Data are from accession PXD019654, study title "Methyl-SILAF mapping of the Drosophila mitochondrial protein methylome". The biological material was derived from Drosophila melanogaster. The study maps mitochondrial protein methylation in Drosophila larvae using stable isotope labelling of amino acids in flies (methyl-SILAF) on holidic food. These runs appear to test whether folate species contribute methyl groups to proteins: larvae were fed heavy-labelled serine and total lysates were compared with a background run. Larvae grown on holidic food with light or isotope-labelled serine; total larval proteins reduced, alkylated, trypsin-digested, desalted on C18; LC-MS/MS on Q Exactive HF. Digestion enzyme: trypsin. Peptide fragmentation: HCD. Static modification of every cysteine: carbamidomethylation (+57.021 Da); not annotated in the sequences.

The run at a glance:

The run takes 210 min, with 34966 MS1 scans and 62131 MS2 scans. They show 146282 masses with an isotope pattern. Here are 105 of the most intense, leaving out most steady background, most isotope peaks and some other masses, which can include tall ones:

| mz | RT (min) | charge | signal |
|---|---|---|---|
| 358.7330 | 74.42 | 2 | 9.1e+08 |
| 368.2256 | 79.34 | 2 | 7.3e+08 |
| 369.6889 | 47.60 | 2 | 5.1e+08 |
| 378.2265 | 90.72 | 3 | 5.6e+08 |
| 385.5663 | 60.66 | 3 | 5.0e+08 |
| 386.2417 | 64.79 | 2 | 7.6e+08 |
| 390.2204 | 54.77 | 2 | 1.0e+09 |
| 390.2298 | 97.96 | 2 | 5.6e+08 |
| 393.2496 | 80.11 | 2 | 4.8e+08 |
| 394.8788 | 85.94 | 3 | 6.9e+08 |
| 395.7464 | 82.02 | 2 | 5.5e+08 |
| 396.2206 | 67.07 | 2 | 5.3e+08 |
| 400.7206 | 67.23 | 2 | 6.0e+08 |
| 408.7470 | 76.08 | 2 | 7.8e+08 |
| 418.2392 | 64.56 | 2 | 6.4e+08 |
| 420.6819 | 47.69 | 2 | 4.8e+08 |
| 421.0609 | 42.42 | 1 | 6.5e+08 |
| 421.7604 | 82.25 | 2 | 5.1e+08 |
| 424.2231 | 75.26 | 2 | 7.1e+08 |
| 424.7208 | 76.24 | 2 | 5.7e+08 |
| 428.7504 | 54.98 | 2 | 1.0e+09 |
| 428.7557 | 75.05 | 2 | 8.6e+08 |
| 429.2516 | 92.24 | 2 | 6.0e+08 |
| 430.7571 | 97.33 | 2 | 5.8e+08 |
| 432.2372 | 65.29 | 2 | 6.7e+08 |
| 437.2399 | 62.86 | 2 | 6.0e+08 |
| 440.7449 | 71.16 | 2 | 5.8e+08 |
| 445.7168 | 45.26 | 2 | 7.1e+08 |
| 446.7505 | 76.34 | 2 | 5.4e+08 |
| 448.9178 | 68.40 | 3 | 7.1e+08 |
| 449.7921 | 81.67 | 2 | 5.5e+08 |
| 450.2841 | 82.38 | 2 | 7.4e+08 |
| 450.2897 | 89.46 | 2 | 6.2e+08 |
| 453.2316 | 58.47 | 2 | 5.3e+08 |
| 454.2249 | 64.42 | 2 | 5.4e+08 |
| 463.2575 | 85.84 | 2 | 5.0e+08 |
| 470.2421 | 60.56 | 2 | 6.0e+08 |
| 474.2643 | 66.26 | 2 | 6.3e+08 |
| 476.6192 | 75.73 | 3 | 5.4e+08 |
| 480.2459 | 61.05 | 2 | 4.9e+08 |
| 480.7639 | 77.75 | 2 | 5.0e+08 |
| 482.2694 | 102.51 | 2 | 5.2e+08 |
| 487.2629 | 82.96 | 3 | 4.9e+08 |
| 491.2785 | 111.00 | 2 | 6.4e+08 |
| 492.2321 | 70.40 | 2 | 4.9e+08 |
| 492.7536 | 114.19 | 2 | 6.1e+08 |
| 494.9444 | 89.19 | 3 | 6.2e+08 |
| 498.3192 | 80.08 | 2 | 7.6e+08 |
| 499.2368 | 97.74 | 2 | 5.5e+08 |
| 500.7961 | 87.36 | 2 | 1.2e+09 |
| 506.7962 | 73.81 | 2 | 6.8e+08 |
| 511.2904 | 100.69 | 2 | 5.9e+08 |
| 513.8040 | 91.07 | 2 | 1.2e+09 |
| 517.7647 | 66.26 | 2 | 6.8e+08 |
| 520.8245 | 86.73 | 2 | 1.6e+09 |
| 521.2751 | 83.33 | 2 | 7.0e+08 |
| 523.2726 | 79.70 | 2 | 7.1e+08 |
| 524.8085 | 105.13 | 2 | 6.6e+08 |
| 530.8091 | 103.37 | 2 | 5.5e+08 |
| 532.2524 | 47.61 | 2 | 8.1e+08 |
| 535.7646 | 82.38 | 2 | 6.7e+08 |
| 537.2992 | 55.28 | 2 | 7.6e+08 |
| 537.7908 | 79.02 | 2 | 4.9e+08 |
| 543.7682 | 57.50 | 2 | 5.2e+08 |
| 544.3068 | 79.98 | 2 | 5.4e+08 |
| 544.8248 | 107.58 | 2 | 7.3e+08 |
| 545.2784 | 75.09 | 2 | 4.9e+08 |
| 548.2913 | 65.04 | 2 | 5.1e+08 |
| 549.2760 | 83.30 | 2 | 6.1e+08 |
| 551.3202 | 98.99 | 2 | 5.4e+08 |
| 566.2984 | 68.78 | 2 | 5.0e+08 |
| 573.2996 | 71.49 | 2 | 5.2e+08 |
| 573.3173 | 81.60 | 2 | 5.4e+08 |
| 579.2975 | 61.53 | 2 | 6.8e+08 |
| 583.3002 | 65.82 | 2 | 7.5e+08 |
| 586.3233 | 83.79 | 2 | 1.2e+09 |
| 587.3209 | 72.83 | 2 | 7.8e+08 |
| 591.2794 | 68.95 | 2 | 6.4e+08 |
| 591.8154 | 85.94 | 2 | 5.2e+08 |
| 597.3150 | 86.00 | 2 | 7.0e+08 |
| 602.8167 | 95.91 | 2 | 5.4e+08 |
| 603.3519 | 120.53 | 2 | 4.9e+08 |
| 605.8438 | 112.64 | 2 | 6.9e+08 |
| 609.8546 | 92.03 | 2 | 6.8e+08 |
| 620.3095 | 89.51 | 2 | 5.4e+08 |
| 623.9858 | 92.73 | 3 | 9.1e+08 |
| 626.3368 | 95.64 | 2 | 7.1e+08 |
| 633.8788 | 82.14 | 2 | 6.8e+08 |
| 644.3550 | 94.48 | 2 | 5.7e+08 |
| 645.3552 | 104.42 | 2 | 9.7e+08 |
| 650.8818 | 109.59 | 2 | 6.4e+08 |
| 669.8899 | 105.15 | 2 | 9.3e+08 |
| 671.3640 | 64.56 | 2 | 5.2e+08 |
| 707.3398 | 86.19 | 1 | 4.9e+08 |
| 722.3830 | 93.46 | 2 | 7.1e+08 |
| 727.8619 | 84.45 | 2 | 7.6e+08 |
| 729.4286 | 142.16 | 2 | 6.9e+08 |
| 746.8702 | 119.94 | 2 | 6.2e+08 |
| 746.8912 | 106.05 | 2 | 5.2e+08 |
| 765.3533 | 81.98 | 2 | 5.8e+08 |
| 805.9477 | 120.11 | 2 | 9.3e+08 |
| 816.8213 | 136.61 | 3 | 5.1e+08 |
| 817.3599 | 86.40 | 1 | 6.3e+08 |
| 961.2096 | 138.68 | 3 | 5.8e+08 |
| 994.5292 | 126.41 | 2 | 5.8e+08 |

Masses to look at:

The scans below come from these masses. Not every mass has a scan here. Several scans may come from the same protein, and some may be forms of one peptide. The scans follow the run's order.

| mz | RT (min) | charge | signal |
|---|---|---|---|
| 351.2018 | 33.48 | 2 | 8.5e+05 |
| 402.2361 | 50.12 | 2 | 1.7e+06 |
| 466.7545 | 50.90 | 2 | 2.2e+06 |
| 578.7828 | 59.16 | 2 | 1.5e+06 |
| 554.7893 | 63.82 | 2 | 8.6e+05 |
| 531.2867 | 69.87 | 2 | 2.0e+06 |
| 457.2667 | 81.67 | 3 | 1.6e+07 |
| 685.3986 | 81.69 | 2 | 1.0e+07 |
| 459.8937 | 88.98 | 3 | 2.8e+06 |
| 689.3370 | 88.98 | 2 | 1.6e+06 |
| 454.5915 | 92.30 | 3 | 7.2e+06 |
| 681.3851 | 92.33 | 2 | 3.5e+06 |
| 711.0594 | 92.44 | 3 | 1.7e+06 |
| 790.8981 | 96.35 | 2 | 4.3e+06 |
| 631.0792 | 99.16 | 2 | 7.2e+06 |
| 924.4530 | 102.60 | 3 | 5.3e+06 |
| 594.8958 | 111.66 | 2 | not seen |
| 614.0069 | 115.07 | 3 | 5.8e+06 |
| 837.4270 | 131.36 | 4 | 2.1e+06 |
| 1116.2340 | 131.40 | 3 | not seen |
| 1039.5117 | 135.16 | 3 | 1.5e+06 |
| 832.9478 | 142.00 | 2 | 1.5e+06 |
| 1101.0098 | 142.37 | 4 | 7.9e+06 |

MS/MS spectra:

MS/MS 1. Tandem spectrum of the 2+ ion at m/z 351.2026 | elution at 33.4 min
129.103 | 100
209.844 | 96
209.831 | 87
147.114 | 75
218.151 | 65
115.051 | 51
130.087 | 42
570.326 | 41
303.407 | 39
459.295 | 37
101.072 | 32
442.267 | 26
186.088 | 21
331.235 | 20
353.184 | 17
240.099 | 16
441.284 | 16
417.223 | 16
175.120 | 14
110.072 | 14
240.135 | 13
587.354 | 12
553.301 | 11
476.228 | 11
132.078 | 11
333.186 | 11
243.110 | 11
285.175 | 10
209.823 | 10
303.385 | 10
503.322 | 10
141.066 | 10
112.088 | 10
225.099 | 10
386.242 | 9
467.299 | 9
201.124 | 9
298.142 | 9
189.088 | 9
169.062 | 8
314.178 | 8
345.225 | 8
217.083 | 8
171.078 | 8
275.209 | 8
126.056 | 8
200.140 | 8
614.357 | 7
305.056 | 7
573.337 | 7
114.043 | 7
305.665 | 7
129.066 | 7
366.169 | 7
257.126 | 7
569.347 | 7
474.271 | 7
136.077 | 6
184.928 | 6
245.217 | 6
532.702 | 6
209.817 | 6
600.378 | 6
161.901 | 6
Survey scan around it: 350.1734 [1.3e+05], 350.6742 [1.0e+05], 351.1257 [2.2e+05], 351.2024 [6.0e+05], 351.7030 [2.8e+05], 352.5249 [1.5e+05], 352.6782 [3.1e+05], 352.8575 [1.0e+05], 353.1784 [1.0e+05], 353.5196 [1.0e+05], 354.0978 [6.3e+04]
Call: GGQQLAK (0.99)
Ions assigned: 101.072 (imm. Q); 115.051 (b2); 129.103 (y1-H2O); 130.087 (y1-NH3); 147.114 (y1); 200.140 (y2-H2O); 201.124 (y2-NH3); 218.151 (y2); 225.099 (b3-H2O); 243.110 (b3); 314.178 (y6-NH3++); 331.235 (y3); 441.284 (y4-H2O); 442.267 (y4-NH3); 459.295 (y4); 570.326 (y5-NH3); 587.354 (y5)

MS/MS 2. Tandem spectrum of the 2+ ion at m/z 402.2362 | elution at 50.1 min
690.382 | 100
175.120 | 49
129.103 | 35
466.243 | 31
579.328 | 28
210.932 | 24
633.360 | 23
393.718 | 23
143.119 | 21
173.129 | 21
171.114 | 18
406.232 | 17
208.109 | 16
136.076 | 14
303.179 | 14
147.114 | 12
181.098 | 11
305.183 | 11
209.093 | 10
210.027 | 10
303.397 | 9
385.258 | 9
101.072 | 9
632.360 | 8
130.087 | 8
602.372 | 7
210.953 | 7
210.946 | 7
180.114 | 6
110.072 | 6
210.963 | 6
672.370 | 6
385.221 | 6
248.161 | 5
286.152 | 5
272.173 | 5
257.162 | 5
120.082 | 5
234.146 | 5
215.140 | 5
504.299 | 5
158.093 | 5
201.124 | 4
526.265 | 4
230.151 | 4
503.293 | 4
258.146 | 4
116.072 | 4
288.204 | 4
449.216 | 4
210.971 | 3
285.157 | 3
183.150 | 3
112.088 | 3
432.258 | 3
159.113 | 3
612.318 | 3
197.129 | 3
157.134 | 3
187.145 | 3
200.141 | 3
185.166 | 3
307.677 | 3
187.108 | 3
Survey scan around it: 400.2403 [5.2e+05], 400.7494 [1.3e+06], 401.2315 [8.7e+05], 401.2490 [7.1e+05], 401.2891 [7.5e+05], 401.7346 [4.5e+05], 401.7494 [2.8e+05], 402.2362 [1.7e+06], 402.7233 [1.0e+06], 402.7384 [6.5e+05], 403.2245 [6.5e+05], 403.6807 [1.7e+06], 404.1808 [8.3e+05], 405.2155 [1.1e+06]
Call: IGGGITGTK (0.99)
Ions assigned: 129.103 (y1-H2O); 130.087 (y1-NH3); 143.119 (a2); 147.114 (y1); 171.114 (b2); 200.141 (a3); 230.151 (y2-H2O); 248.161 (y2); 257.162 (a4); 285.157 (b4); 305.183 (y3); 406.232 (y4); 633.360 (y7); 672.370 (y8-H2O); 690.382 (y8)

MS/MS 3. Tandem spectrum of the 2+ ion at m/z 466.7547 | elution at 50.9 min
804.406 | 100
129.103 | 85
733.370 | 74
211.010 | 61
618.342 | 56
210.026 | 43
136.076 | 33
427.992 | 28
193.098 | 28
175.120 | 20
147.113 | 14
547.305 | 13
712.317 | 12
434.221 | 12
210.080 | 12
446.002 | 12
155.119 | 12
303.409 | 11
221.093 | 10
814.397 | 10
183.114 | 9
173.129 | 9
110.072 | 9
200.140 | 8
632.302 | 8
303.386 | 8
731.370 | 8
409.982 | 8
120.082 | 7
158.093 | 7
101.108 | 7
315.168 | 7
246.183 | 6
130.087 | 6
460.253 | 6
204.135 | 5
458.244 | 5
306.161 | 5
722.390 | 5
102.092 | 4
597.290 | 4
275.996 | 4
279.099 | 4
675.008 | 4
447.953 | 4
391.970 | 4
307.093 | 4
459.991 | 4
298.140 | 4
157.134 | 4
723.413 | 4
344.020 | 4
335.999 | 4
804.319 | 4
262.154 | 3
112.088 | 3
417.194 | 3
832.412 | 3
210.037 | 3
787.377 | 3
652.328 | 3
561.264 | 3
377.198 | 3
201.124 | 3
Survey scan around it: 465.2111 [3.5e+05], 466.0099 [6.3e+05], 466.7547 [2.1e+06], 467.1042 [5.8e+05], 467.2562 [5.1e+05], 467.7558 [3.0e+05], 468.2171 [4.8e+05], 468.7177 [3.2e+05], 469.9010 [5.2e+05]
Call: KADALQMR (0.99)
Ions assigned: 101.108 (a1); 112.088 (imm. R-NH3); 158.093 (y1-NH3); 175.120 (y1); 183.114 (b2-NH3); 200.140 (b2); 298.140 (b3-NH3); 306.161 (y2); 315.168 (b3); 417.194 (y3-NH3); 434.221 (y3); 458.244 (precursor-NH3++); 547.305 (y4); 618.342 (y5); 733.370 (y6); 787.377 (y7-NH3); 804.406 (y7)

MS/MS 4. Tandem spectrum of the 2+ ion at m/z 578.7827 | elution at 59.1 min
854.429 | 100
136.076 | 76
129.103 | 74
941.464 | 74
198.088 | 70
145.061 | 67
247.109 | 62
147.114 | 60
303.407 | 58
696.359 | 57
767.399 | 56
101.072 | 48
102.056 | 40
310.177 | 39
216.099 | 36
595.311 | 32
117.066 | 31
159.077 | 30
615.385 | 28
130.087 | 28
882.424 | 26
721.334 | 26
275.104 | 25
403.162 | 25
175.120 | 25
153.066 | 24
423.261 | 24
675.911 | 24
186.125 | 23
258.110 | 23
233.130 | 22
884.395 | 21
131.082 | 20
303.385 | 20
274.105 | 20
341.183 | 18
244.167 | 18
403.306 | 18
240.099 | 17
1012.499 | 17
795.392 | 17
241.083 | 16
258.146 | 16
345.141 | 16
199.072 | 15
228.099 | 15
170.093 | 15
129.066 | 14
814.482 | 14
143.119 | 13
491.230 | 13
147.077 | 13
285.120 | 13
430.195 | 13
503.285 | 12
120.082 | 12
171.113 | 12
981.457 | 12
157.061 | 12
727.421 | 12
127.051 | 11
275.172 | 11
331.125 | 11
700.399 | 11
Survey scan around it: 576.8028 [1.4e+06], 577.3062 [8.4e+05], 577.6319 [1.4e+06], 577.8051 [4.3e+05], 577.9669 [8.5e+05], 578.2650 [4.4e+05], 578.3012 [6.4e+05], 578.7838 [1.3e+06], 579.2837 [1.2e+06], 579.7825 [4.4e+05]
Call: GSASSATGDLYK (0.99)
Ions assigned: 117.066 (a2); 127.051 (b2-H2O); 129.103 (y1-H2O); 130.087 (y1-NH3); 131.082 (internal SA-CO); 136.076 (imm. Y); 145.061 (b2); 147.114 (y1); 159.077 (internal SA); 198.088 (b3-H2O); 216.099 (b3); 274.105 (internal TGD); 285.120 (b4-H2O); 310.177 (y2); 345.141 (internal ATGD); 423.261 (y3); 595.311 (y5); 696.359 (y6); 767.399 (y7); 854.429 (y8); 941.464 (y9); 1012.499 (y10)

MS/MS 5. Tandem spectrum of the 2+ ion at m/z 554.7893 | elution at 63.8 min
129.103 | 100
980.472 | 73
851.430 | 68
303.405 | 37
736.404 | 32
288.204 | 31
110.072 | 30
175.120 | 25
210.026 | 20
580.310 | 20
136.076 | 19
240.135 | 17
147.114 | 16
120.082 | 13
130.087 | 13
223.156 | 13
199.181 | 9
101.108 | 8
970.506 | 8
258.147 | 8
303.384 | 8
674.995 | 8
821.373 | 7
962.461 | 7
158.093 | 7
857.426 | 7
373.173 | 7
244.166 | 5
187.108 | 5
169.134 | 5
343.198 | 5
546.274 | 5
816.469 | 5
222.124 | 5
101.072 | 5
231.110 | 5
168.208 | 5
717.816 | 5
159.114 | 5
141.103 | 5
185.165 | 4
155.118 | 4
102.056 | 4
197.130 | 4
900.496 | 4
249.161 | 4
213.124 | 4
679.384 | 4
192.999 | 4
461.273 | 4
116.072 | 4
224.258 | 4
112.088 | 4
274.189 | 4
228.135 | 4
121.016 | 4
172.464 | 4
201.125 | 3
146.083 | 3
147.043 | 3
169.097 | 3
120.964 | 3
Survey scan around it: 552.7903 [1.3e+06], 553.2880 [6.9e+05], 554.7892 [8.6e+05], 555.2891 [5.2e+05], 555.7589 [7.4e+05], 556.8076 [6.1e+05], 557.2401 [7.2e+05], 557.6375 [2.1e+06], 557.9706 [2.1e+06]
Call: KEDGVYELR (0.99)
Ions assigned: 101.108 (a1); 102.056 (imm. E); 112.088 (imm. R-NH3); 136.076 (imm. Y); 158.093 (y1-NH3); 175.120 (y1); 240.135 (b2-H2O); 258.147 (b2); 288.204 (y2); 373.173 (b3); 546.274 (precursor-NH3++); 580.310 (y4); 679.384 (y5); 736.404 (y6); 821.373 (b7); 851.430 (y7); 962.461 (y8-H2O); 980.472 (y8)

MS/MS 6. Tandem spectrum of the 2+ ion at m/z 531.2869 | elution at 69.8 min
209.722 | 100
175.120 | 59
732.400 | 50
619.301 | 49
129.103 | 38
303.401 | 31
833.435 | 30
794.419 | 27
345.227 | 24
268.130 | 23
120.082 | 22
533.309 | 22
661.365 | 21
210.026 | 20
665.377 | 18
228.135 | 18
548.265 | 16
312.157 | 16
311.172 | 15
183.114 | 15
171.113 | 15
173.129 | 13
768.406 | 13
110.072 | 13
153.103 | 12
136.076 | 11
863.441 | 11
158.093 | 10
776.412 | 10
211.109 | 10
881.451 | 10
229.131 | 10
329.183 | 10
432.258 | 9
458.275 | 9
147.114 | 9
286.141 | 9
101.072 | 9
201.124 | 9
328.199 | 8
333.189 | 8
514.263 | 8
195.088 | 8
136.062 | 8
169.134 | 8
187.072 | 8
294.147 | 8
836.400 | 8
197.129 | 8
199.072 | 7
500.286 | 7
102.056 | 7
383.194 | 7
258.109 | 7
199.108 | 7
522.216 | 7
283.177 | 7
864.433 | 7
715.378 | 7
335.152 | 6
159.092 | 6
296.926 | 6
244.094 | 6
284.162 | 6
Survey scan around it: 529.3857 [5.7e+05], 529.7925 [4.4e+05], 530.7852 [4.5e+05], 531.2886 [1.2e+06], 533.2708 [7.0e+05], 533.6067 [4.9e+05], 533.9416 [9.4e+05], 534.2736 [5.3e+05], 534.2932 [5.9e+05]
Call: ESIAQTVASR (0.99)
Ions assigned: 101.072 (imm. Q); 102.056 (a1); 158.093 (y1-NH3); 175.120 (y1); 199.072 (b2-H2O); 311.172 (internal QTV-H2O); 312.157 (b3-H2O); 329.183 (internal QTV); 333.189 (y3); 383.194 (b4-H2O); 432.258 (y4); 533.309 (y5); 661.365 (y6); 715.378 (y7-NH3); 732.400 (y7)

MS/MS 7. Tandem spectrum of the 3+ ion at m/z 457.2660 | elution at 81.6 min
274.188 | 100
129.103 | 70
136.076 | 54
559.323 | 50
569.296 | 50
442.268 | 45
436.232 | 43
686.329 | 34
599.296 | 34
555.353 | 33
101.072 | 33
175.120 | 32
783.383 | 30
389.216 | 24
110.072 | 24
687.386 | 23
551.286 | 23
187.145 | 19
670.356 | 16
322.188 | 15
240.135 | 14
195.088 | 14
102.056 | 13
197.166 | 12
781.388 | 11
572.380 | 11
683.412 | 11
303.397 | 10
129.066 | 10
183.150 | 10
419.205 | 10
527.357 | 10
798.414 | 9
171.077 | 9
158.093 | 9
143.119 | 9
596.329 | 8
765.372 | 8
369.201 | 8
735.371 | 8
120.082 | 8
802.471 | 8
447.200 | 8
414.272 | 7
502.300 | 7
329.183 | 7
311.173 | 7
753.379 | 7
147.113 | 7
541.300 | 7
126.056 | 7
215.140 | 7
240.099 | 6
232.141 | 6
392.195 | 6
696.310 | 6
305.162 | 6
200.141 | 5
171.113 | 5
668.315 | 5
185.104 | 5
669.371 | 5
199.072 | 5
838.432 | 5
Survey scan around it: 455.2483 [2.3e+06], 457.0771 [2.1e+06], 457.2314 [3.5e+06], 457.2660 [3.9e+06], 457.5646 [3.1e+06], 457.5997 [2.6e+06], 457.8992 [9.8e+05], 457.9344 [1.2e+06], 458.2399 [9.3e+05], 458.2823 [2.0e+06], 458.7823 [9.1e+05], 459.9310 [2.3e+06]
Call: KAELLQQGIDVR (0.99)
Ions assigned: 101.072 (imm. Q); 102.056 (imm. E); 158.093 (y1-NH3); 175.120 (y1); 200.141 (b2); 274.188 (y2); 311.173 (b3-H2O); 329.183 (b3); 389.216 (y3); 414.272 (a4); 442.268 (b4); 502.300 (y4); 527.357 (a5); 555.353 (b5); 559.323 (y5); 669.371 (y6-H2O); 670.356 (y6-NH3); 683.412 (b6); 687.386 (y6); 798.414 (y7-NH3)
Probably co-isolated: ESEKLPSYNFR [z=3] - 322.188 (y2); 436.232 (y3); 599.296 (y4); 686.329 (y5); 783.383 (y6)

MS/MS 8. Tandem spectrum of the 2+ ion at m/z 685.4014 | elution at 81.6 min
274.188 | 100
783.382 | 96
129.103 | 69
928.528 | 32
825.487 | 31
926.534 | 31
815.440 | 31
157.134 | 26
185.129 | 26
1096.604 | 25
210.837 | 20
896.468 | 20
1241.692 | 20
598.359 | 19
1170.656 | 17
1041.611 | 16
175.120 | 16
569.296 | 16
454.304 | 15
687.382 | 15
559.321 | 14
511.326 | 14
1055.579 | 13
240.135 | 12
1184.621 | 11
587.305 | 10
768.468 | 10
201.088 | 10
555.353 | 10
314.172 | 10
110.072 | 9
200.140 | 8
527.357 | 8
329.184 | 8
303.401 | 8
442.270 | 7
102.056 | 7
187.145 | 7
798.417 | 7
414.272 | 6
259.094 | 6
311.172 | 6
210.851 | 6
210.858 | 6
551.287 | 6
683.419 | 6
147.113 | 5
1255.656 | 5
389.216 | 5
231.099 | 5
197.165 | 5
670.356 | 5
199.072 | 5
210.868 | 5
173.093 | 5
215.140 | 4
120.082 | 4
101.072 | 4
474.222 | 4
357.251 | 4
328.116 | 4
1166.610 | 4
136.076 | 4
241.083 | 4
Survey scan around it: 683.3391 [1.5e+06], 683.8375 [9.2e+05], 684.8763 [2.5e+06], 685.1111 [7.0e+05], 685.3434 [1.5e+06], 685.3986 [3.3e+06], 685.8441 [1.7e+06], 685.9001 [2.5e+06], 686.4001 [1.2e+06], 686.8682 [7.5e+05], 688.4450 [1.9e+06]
The same neutral mass as scan 7, at another charge and at about the same time. Recurring here: scan 7's b4, b5, b6, y1, y2, y3, y5 and y6.
Call: KAELLQQGIDVR (0.90)
Ions assigned: 101.072 (imm. Q); 102.056 (imm. E); 175.120 (y1); 200.140 (b2); 274.188 (y2); 311.172 (b3-H2O); 329.184 (b3); 389.216 (y3); 414.272 (a4); 442.270 (b4); 527.357 (a5); 555.353 (b5); 559.321 (y5); 670.356 (y6-NH3); 683.419 (b6); 687.382 (y6); 798.417 (y7-NH3); 815.440 (y7); 928.528 (y8); 1041.611 (y9); 1096.604 (b10); 1170.656 (y10); 1241.692 (y11)
Probably co-isolated: LAEETGGLSGPPLK [z=2] - 147.113 (y1); 185.129 (b2); 314.172 (b3); 357.251 (y3); 454.304 (y4); 511.326 (y5); 598.359 (y6); 768.468 (y8); 825.487 (y9); 926.534 (y10); 1055.579 (y11); 1184.621 (y12); 1255.656 (y13)

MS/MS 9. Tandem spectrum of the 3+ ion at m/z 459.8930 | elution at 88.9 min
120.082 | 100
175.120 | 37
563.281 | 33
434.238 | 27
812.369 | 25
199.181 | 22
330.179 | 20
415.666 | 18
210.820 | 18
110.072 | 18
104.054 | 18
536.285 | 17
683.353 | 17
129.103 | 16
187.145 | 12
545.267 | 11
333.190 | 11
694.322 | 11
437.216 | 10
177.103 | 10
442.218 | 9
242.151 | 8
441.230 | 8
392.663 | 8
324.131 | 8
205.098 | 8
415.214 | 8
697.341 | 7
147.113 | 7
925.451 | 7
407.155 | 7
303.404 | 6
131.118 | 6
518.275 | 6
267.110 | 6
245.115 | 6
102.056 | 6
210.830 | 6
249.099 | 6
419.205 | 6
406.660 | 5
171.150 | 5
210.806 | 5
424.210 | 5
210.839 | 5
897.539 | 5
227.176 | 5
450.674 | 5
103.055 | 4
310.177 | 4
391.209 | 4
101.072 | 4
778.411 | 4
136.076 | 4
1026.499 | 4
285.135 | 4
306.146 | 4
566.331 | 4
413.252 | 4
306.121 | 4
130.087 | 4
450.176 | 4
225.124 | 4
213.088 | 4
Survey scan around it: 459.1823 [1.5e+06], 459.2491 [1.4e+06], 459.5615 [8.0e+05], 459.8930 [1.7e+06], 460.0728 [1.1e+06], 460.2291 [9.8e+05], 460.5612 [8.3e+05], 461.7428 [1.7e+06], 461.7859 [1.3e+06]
Call: FGFTIDEQQHR (0.90)
Ions assigned: 101.072 (imm. Q); 102.056 (imm. E); 110.072 (imm. H); 120.082 (imm. F); 175.120 (y1); 177.103 (a2); 205.098 (b2); 306.146 (internal GFT); 697.341 (y5); 812.369 (y6); 925.451 (y7); 1026.499 (y8)
Probably co-isolated: EHGLVFMETSAR [z=3] - 267.110 (b2); 324.131 (b3); 333.190 (y3); 434.238 (y4); 437.216 (b4); 536.285 (b5); 563.281 (y5); 683.353 (b6); 694.322 (y6)

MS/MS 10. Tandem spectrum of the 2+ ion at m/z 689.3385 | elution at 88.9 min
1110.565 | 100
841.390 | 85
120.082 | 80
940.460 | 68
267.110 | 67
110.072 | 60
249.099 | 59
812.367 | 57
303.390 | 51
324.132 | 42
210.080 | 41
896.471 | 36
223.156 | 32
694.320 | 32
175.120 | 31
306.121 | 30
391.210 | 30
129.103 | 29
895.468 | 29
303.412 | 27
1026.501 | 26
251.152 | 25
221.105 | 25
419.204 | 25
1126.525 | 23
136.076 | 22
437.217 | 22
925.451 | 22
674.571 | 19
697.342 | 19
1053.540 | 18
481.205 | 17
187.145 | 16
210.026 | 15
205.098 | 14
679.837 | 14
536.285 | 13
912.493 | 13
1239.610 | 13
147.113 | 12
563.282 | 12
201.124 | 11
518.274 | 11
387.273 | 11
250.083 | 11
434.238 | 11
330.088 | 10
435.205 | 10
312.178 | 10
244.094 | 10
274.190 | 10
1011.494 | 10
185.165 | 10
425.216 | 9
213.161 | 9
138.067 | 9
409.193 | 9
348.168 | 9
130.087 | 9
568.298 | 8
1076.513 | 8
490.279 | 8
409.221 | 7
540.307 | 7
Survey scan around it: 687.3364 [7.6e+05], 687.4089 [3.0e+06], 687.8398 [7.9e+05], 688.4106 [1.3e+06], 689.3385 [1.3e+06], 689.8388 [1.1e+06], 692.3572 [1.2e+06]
Same neutral mass as scan 9, in a different charge state and at about the same time. The peaks in common include scan 9's b2, y1, y5, y6, y7 and y8.
Call: FGFTIDEQQHR (0.90)
Ions assigned: 110.072 (imm. H); 120.082 (imm. F); 175.120 (y1); 205.098 (b2); 312.178 (y2); 435.205 (b4-H2O); 568.298 (y4); 697.342 (y5); 812.367 (y6); 925.451 (y7); 1026.501 (y8)
Probably co-isolated: EHGLVFMETSAR [z=2] - 267.110 (b2); 324.132 (b3); 434.238 (y4); 437.217 (b4); 536.285 (b5); 563.282 (y5); 694.320 (y6); 841.390 (y7); 940.460 (y8); 1053.540 (y9); 1110.565 (y10)

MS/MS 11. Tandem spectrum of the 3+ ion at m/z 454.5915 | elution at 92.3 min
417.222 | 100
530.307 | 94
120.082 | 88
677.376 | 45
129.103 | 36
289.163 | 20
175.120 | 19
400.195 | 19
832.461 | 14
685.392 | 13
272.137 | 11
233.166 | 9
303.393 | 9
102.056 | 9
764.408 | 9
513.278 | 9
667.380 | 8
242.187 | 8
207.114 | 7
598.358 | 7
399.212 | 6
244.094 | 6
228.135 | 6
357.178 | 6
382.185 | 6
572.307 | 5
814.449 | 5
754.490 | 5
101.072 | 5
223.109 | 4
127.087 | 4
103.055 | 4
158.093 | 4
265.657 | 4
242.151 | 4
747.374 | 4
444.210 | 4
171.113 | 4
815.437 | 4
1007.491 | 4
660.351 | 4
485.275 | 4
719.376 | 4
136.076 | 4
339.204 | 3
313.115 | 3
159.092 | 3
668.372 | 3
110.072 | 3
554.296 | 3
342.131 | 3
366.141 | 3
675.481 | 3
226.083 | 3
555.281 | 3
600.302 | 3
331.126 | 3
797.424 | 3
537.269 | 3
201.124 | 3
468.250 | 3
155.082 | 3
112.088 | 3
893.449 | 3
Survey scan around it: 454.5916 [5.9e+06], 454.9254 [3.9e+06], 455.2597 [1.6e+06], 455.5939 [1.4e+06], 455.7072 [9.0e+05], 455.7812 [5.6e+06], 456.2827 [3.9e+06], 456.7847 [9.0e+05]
Call: LKINESFLQNR (0.90); or KLINESFLQNR (0.10)
Ions assigned for the leading candidate: 101.072 (imm. Q); 102.056 (imm. E); 112.088 (imm. R-NH3); 120.082 (imm. F); 158.093 (y1-NH3); 175.120 (y1); 226.083 (internal NE-H2O); 228.135 (internal IN); 242.151 (internal LQ); 242.187 (b2); 244.094 (internal NE); 265.657 (y4++); 272.137 (y2-NH3); 289.163 (y2); 313.115 (internal NES-H2O); 331.126 (internal NES); 357.178 (internal INE); 399.212 (y3-H2O); 400.195 (y3-NH3); 417.222 (y3); 444.210 (internal INES); 485.275 (internal KINE); 513.278 (y4-NH3); 530.307 (y4); 598.358 (b5); 660.351 (y5-NH3); 667.380 (b6-H2O); 677.376 (y5); 685.392 (b6); 747.374 (y6-NH3); 764.408 (y6); 814.449 (b7-H2O); 815.437 (b7-NH3); 832.461 (b7); 893.449 (y7); 1007.491 (y8)

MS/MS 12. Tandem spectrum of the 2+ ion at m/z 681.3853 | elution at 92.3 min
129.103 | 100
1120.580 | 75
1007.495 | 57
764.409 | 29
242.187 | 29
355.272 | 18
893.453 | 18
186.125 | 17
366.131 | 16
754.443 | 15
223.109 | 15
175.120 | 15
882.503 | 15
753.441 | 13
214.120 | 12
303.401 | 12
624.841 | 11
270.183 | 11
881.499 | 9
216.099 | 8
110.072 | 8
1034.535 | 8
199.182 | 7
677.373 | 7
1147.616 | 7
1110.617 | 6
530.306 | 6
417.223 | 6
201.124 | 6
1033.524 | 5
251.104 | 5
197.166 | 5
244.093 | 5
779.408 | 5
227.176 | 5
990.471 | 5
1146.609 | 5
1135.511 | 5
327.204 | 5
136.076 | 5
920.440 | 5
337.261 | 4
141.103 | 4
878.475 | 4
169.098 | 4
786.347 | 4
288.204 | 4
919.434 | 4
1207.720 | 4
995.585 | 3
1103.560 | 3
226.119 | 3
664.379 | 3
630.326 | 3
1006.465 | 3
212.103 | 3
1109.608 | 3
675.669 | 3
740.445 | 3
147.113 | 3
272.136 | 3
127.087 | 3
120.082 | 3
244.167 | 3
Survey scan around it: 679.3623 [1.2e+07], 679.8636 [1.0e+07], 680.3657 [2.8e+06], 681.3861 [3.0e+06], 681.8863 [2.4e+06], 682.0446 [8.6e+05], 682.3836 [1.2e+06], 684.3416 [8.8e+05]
Same neutral mass as scan 11, in a different charge state and at about the same time. The peaks in common include scan 11's b2, y1, y3, y4, y5, y6, y7 and y8.
Call: LKINESFLQNR (0.99)
Ions assigned: 120.082 (imm. F); 175.120 (y1); 216.099 (internal NE-CO); 242.187 (b2); 244.093 (internal NE); 272.136 (y2-NH3); 337.261 (b3-H2O); 355.272 (b3); 417.223 (y3); 530.306 (y4); 624.841 (y10++); 677.373 (y5); 764.409 (y6); 893.453 (y7); 990.471 (y8-NH3); 1007.495 (y8); 1103.560 (y9-NH3); 1120.580 (y9)

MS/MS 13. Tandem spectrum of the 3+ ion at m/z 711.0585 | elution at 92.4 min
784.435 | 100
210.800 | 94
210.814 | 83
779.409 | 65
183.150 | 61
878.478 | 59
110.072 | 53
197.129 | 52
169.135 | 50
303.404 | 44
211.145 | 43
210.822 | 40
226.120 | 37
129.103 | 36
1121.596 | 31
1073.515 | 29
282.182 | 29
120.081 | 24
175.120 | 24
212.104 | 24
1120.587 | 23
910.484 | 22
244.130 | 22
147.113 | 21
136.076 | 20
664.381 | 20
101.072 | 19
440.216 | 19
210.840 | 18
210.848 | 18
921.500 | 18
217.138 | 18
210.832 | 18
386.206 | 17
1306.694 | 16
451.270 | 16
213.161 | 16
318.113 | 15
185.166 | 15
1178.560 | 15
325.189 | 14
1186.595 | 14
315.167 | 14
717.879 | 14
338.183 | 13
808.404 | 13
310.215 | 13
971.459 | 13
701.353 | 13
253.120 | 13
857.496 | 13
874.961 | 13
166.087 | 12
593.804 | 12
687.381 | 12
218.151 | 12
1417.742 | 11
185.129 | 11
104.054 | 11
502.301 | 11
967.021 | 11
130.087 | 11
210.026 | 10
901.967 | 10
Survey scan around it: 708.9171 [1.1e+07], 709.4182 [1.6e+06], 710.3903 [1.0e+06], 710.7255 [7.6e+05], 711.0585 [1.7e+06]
Call: VPLASNIQSVAQHPNAGLNAK isolated at M+2 (0.99)
Ions assigned: 101.072 (imm. Q); 110.072 (imm. H); 129.103 (y1-H2O); 130.087 (y1-NH3); 147.113 (y1); 169.135 (a2); 197.129 (b2); 218.151 (y2); 282.182 (internal PLA); 310.215 (b3); 315.167 (y3-NH3); 386.206 (internal LASN); 502.301 (y5); 687.381 (y7); 717.879 (y14++); 784.435 (y8); 874.961 (y17++); 901.967 (y18-NH3++); 910.484 (y18++); 921.500 (y9); 967.021 (y19++); 1120.587 (y11); 1121.596 (y11 13C); 1306.694 (y13)

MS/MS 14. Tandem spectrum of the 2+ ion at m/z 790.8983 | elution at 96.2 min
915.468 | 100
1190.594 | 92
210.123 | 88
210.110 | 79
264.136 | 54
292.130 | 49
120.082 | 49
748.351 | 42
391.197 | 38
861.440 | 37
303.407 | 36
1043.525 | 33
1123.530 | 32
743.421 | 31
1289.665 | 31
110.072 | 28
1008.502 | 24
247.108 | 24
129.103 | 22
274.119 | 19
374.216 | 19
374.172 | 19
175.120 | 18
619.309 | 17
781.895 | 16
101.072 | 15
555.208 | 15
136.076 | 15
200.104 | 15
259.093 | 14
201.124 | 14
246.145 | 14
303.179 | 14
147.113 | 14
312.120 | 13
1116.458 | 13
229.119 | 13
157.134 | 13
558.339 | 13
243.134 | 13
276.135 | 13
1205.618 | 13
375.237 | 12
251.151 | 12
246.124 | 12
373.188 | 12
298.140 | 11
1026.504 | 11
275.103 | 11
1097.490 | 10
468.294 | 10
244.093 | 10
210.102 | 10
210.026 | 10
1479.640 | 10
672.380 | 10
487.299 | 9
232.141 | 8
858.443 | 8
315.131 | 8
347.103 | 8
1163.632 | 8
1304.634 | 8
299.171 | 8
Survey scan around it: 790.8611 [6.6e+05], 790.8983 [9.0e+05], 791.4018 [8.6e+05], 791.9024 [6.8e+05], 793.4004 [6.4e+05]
Call: QYVFQGDANALAAGR (0.99)
Ions assigned: 101.072 (a1); 120.082 (imm. F); 136.076 (imm. Y); 175.120 (y1); 200.104 (internal AAG); 232.141 (y2); 244.093 (internal GDA); 264.136 (a2); 274.119 (b2-H2O); 275.103 (b2-NH3); 276.135 (internal FQ); 292.130 (b2); 299.171 (internal NAL); 303.179 (y3); 373.188 (b3-H2O); 374.172 (b3-NH3); 374.216 (y4); 391.197 (b3); 487.299 (y5); 558.339 (y6); 672.380 (y7); 743.421 (y8); 781.895 (precursor-H2O++); 858.443 (y9); 915.468 (y10); 1026.504 (y11-NH3); 1043.525 (y11); 1190.594 (y12); 1289.665 (y13)

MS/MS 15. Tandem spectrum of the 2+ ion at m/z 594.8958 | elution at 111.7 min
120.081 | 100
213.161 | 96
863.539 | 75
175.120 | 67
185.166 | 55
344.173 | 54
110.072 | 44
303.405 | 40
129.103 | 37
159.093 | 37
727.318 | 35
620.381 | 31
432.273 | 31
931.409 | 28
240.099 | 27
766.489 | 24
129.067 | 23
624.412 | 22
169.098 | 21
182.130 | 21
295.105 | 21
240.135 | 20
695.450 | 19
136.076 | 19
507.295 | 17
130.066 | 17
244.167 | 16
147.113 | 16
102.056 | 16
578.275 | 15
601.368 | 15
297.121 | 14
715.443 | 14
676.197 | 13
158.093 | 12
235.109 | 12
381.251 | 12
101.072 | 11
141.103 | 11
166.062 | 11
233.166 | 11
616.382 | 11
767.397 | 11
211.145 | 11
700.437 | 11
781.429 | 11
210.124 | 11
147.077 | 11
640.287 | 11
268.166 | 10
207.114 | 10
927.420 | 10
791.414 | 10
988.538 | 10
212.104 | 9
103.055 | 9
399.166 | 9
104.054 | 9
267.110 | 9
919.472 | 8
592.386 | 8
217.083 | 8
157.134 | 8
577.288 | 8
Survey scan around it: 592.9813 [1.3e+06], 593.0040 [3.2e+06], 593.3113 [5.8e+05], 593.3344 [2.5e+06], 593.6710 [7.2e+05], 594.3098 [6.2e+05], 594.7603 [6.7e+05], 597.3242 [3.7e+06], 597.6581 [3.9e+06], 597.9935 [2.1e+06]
Call: VLLPAAPVALPK (0.90)
Ions assigned: 129.103 (y1-H2O); 147.113 (y1); 185.166 (a2); 213.161 (b2); 240.135 (internal PAA); 244.167 (y2); 268.166 (internal APV); 381.251 (internal PVAL); 432.273 (y9++); 507.295 (internal PAAPVA); 624.412 (y6); 695.450 (y7); 766.489 (y8); 863.539 (y9)

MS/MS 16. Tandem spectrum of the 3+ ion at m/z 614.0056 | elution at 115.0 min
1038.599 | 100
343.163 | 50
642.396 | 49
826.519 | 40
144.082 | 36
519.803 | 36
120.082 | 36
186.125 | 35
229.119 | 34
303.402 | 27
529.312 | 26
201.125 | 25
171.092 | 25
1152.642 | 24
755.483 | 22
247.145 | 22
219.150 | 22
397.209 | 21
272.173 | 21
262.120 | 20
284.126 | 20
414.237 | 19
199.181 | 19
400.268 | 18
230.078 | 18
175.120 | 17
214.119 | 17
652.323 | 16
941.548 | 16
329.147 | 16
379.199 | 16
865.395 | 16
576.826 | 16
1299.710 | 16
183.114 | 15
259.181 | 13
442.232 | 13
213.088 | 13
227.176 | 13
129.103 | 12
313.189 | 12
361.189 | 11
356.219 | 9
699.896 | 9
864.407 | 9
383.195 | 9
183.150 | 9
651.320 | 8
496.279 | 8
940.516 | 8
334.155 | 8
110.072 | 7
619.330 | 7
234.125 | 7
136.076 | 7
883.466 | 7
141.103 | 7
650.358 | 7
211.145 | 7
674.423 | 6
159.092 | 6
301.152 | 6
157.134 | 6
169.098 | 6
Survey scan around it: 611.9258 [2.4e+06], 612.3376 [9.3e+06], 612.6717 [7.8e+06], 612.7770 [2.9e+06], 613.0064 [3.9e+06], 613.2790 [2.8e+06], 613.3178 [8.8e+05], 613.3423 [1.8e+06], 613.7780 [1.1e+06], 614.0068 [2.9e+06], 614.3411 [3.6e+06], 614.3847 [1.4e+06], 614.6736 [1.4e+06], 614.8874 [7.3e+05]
Call: LDNVVFNPDAIIEKPR (0.99)
Ions assigned: 120.082 (imm. F); 175.120 (y1); 186.125 (internal NV-CO); 199.181 (internal II-CO); 201.125 (a2); 213.088 (internal PD); 214.119 (internal NV); 219.150 (internal VF-CO); 227.176 (internal II); 229.119 (b2); 230.078 (internal DN); 234.125 (internal FN-CO); 247.145 (internal VF); 262.120 (internal FN); 272.173 (y2); 284.126 (internal PDA); 313.189 (y5-NH3++); 329.147 (internal DNV); 343.163 (b3); 356.219 (internal IIE); 361.189 (internal VFN); 397.209 (internal PDAI); 400.268 (y3); 414.237 (a4); 442.232 (b4); 519.803 (y9++); 529.312 (y4); 576.826 (y10++); 642.396 (y5); 650.358 (y11++); 699.896 (y12++); 755.483 (y6); 826.519 (y7); 941.548 (y8); 1038.599 (y9); 1152.642 (y10); 1299.710 (y11)

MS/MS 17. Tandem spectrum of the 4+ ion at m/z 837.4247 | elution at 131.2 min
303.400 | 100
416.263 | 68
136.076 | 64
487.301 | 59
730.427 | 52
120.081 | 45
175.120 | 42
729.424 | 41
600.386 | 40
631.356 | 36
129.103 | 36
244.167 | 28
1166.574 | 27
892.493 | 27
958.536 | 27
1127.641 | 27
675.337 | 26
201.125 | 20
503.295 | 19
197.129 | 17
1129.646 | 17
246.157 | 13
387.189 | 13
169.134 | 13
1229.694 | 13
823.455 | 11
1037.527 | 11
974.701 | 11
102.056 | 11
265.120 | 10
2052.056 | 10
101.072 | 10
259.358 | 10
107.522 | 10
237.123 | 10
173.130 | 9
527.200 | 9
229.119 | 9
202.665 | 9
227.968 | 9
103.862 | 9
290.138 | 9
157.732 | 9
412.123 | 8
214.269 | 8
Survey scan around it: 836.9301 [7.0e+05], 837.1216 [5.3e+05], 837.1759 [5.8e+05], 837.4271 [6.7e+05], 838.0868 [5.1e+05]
Call: TKKDNVAGVTLPVFESYQDGSDTYELAGLAR isolated at M+2 (0.65); or TKKDNVAGVTLPVFESYQ(deam)DGSDTYELAGLAR isolated at M+1 (0.20)
Ions assigned for the leading candidate: 101.072 (imm. Q); 102.056 (imm. E); 120.081 (imm. F); 136.076 (imm. Y); 169.134 (internal PV-CO); 173.130 (internal VT-CO); 175.120 (y1); 197.129 (internal PV); 201.125 (internal VT); 237.123 (internal TY-CO); 246.157 (y2); 265.120 (internal TY); 416.263 (y4); 487.301 (y5); 600.386 (y6); 729.424 (y7); 730.427 (y7 13C); 892.493 (y8); 1127.641 (b11)

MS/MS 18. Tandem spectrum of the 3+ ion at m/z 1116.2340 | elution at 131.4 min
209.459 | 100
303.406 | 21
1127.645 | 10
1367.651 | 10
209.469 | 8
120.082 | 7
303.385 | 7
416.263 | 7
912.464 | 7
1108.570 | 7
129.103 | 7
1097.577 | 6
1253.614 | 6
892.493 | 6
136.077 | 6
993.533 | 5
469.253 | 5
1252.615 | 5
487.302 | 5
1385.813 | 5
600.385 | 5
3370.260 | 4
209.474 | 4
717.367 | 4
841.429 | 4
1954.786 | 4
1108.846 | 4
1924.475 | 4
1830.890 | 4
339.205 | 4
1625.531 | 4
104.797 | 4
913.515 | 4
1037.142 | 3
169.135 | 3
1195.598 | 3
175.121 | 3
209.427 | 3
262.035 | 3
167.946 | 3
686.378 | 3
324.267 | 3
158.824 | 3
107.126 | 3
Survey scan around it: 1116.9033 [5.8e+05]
Call: TKKDNVAGVTLPVFESYQDGSDTYELAGLAR isolated at M+2 (0.90)
Ions assigned: 120.082 (imm. F); 136.077 (imm. Y); 175.121 (y1); 416.263 (y4); 487.302 (y5); 600.385 (y6); 892.493 (y8); 913.515 (b9); 993.533 (y9); 1108.570 (y10); 1127.645 (b11); 1195.598 (y11); 1252.615 (y12); 1253.614 (y12 13C); 1367.651 (y13)

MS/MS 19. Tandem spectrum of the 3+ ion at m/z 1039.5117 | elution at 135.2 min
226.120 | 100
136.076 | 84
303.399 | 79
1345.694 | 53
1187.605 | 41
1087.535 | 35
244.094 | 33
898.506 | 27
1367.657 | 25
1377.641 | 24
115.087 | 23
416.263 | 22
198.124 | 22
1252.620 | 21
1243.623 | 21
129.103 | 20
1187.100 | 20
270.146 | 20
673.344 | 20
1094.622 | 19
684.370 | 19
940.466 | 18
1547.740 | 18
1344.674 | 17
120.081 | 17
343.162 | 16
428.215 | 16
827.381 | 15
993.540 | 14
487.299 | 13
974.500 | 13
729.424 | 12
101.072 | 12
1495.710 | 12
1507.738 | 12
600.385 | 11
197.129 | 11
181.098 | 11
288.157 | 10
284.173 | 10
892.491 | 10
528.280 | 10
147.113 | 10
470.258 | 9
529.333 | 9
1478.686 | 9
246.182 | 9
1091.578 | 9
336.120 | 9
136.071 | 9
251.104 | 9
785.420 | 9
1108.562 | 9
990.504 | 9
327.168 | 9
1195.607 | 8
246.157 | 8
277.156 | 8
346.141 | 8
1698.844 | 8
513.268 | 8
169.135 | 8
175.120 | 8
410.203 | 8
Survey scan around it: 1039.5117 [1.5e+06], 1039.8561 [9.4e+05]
Call: KDNVAGVTLPVFESYQDGSDTYELAGLAR isolated at M+1 (0.75); or KDNVAGVTLPVFESYQ(deam)DGSDTYELAGLAR (0.15)
Ions assigned for the leading candidate: 101.072 (imm. Q); 120.081 (imm. F); 136.076 (imm. Y); 175.120 (y1); 226.120 (b2-H2O); 246.157 (y2); 416.263 (y4); 487.299 (y5); 528.280 (b5); 600.385 (y6); 684.370 (b7); 729.424 (y7); 785.420 (b8); 892.491 (y8); 898.506 (b9); 993.540 (y9); 1094.622 (b11); 1108.562 (y10); 1195.607 (y11); 1252.620 (y12); 1367.657 (y13); 1478.686 (y14-NH3); 1495.710 (y14)

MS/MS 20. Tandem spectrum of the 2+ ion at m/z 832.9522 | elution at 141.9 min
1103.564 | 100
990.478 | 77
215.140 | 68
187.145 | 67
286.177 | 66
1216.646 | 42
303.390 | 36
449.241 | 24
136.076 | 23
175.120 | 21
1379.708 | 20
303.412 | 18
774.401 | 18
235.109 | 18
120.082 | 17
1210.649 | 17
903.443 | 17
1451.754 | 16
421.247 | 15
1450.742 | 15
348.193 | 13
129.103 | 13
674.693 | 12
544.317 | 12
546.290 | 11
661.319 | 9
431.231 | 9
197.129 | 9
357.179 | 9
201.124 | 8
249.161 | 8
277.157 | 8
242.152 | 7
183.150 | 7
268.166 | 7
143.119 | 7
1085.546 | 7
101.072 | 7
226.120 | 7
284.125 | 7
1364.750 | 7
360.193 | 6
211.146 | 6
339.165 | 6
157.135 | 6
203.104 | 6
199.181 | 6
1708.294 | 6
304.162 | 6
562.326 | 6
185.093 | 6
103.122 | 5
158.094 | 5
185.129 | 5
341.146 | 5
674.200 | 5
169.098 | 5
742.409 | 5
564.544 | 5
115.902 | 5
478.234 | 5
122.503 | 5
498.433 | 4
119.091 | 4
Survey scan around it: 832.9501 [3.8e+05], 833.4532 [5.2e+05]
Call: TLAYIISELDELER (0.90)
Ions assigned: 136.076 (imm. Y); 157.135 (internal LA-CO); 158.094 (y1-NH3); 175.120 (y1); 185.129 (internal LA); 187.145 (a2); 197.129 (b2-H2O); 201.124 (internal IS); 215.140 (b2); 235.109 (internal AY); 249.161 (internal YI-CO); 268.166 (b3-H2O); 277.157 (internal YI); 286.177 (b3); 304.162 (y2); 348.193 (internal LAY); 421.247 (a4); 431.231 (b4-H2O); 449.241 (b4); 544.317 (b5-H2O); 546.290 (y4); 562.326 (b5); 661.319 (y5); 774.401 (y6); 903.443 (y7); 990.478 (y8); 1085.546 (y9-H2O); 1103.564 (y9); 1216.646 (y10); 1379.708 (y11); 1450.742 (y12); 1451.754 (y12 13C)

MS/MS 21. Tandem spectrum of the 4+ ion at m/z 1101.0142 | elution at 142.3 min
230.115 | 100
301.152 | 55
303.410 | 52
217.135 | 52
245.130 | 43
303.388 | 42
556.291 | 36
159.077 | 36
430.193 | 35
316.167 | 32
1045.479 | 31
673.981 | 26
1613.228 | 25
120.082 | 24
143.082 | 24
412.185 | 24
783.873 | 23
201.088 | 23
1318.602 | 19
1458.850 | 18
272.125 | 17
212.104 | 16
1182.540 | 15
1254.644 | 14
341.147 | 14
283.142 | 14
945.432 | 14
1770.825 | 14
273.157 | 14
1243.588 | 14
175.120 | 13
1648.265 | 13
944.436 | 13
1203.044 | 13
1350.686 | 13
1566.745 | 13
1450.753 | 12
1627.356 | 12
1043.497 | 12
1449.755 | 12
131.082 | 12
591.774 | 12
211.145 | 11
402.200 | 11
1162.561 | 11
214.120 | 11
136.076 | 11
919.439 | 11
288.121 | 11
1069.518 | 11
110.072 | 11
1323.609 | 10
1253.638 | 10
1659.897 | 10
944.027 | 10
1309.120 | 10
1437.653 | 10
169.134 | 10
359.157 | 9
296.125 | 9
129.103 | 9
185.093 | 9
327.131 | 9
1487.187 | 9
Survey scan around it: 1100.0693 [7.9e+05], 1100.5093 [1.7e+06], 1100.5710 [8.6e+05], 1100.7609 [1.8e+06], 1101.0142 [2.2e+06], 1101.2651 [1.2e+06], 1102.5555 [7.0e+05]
Call: no peptide assigned

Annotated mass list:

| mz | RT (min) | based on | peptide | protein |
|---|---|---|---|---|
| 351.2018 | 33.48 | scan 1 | GGQQLAK | Vha36-1 (or a close relative) |
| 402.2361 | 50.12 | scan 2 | IGGGITGTK | l(3)mbn |
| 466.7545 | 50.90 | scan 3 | KADALQMR | Vha36-1 (or a close relative) |
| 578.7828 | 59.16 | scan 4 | GSASSATGDLYK | l(3)mbn |
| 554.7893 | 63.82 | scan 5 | KEDGVYELR | Complex III assembly factor LYRM7 (A2VES4) |
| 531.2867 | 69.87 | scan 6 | ESIAQTVASR | l(3)mbn |
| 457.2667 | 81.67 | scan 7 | KAELLQQGIDVR | Vha36-1 |
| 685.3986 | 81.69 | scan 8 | KAELLQQGIDVR | Vha36-1 |
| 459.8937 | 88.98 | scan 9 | FGFTIDEQQHR | l(3)mbn |
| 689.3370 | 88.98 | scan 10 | FGFTIDEQQHR | l(3)mbn |
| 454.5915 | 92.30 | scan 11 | LKINESFLQNR | Complex III assembly factor LYRM7 (A2VES4) |
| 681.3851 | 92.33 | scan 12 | LKINESFLQNR | Complex III assembly factor LYRM7 (A2VES4) |
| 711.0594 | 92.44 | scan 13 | VPLASNIQSVAQHPNAGLNAK isolated at M+2 | l(3)mbn |
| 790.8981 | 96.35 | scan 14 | QYVFQGDANALAAGR | Complex III assembly factor LYRM7 (A2VES4) |
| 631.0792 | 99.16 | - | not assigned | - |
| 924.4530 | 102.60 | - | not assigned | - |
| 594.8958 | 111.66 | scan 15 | VLLPAAPVALPK | l(3)mbn |
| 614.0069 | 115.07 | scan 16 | LDNVVFNPDAIIEKPR | Complex III assembly factor LYRM7 (A2VES4) |
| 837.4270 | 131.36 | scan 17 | TKKDNVAGVTLPVFESYQDGSDTYELAGLAR isolated at M+2 (uncertain) | Vha36-1 |
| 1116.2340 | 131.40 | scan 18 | TKKDNVAGVTLPVFESYQDGSDTYELAGLAR isolated at M+2 | Vha36-1 |
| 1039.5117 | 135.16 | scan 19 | KDNVAGVTLPVFESYQDGSDTYELAGLAR isolated at M+1 (uncertain) | Vha36-1 |
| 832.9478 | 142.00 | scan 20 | TLAYIISELDELER | Vha36-1 |
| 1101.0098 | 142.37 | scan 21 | not assigned | - |

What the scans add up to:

- Scans 1, 3, 7, 8, 17, 18, 19 and 20: 6 peptides of V-type proton ATPase subunit D 1 (Vha36-1, Q9V7D2). These scans cover residues 36-43, 96-133, 183-196 and 220-231 of its 246 residues. 2 of the peptides could also come from a close relative.
- Scans 2, 4, 6, 9, 10, 13 and 15: 6 peptides of Protein lethal(3)malignant blood neoplasm 1 (l(3)mbn, P52302). These scans cover residues 33-43, 106-117, 170-179, 310-330, 544-552 and 565-576 of its 653 residues.
- Scans 5, 11, 12, 14 and 16: 4 peptides of Complex III assembly factor LYRM7 (A2VES4). These scans cover residues 21-46, 78-86 and 94-109 of its 138 residues.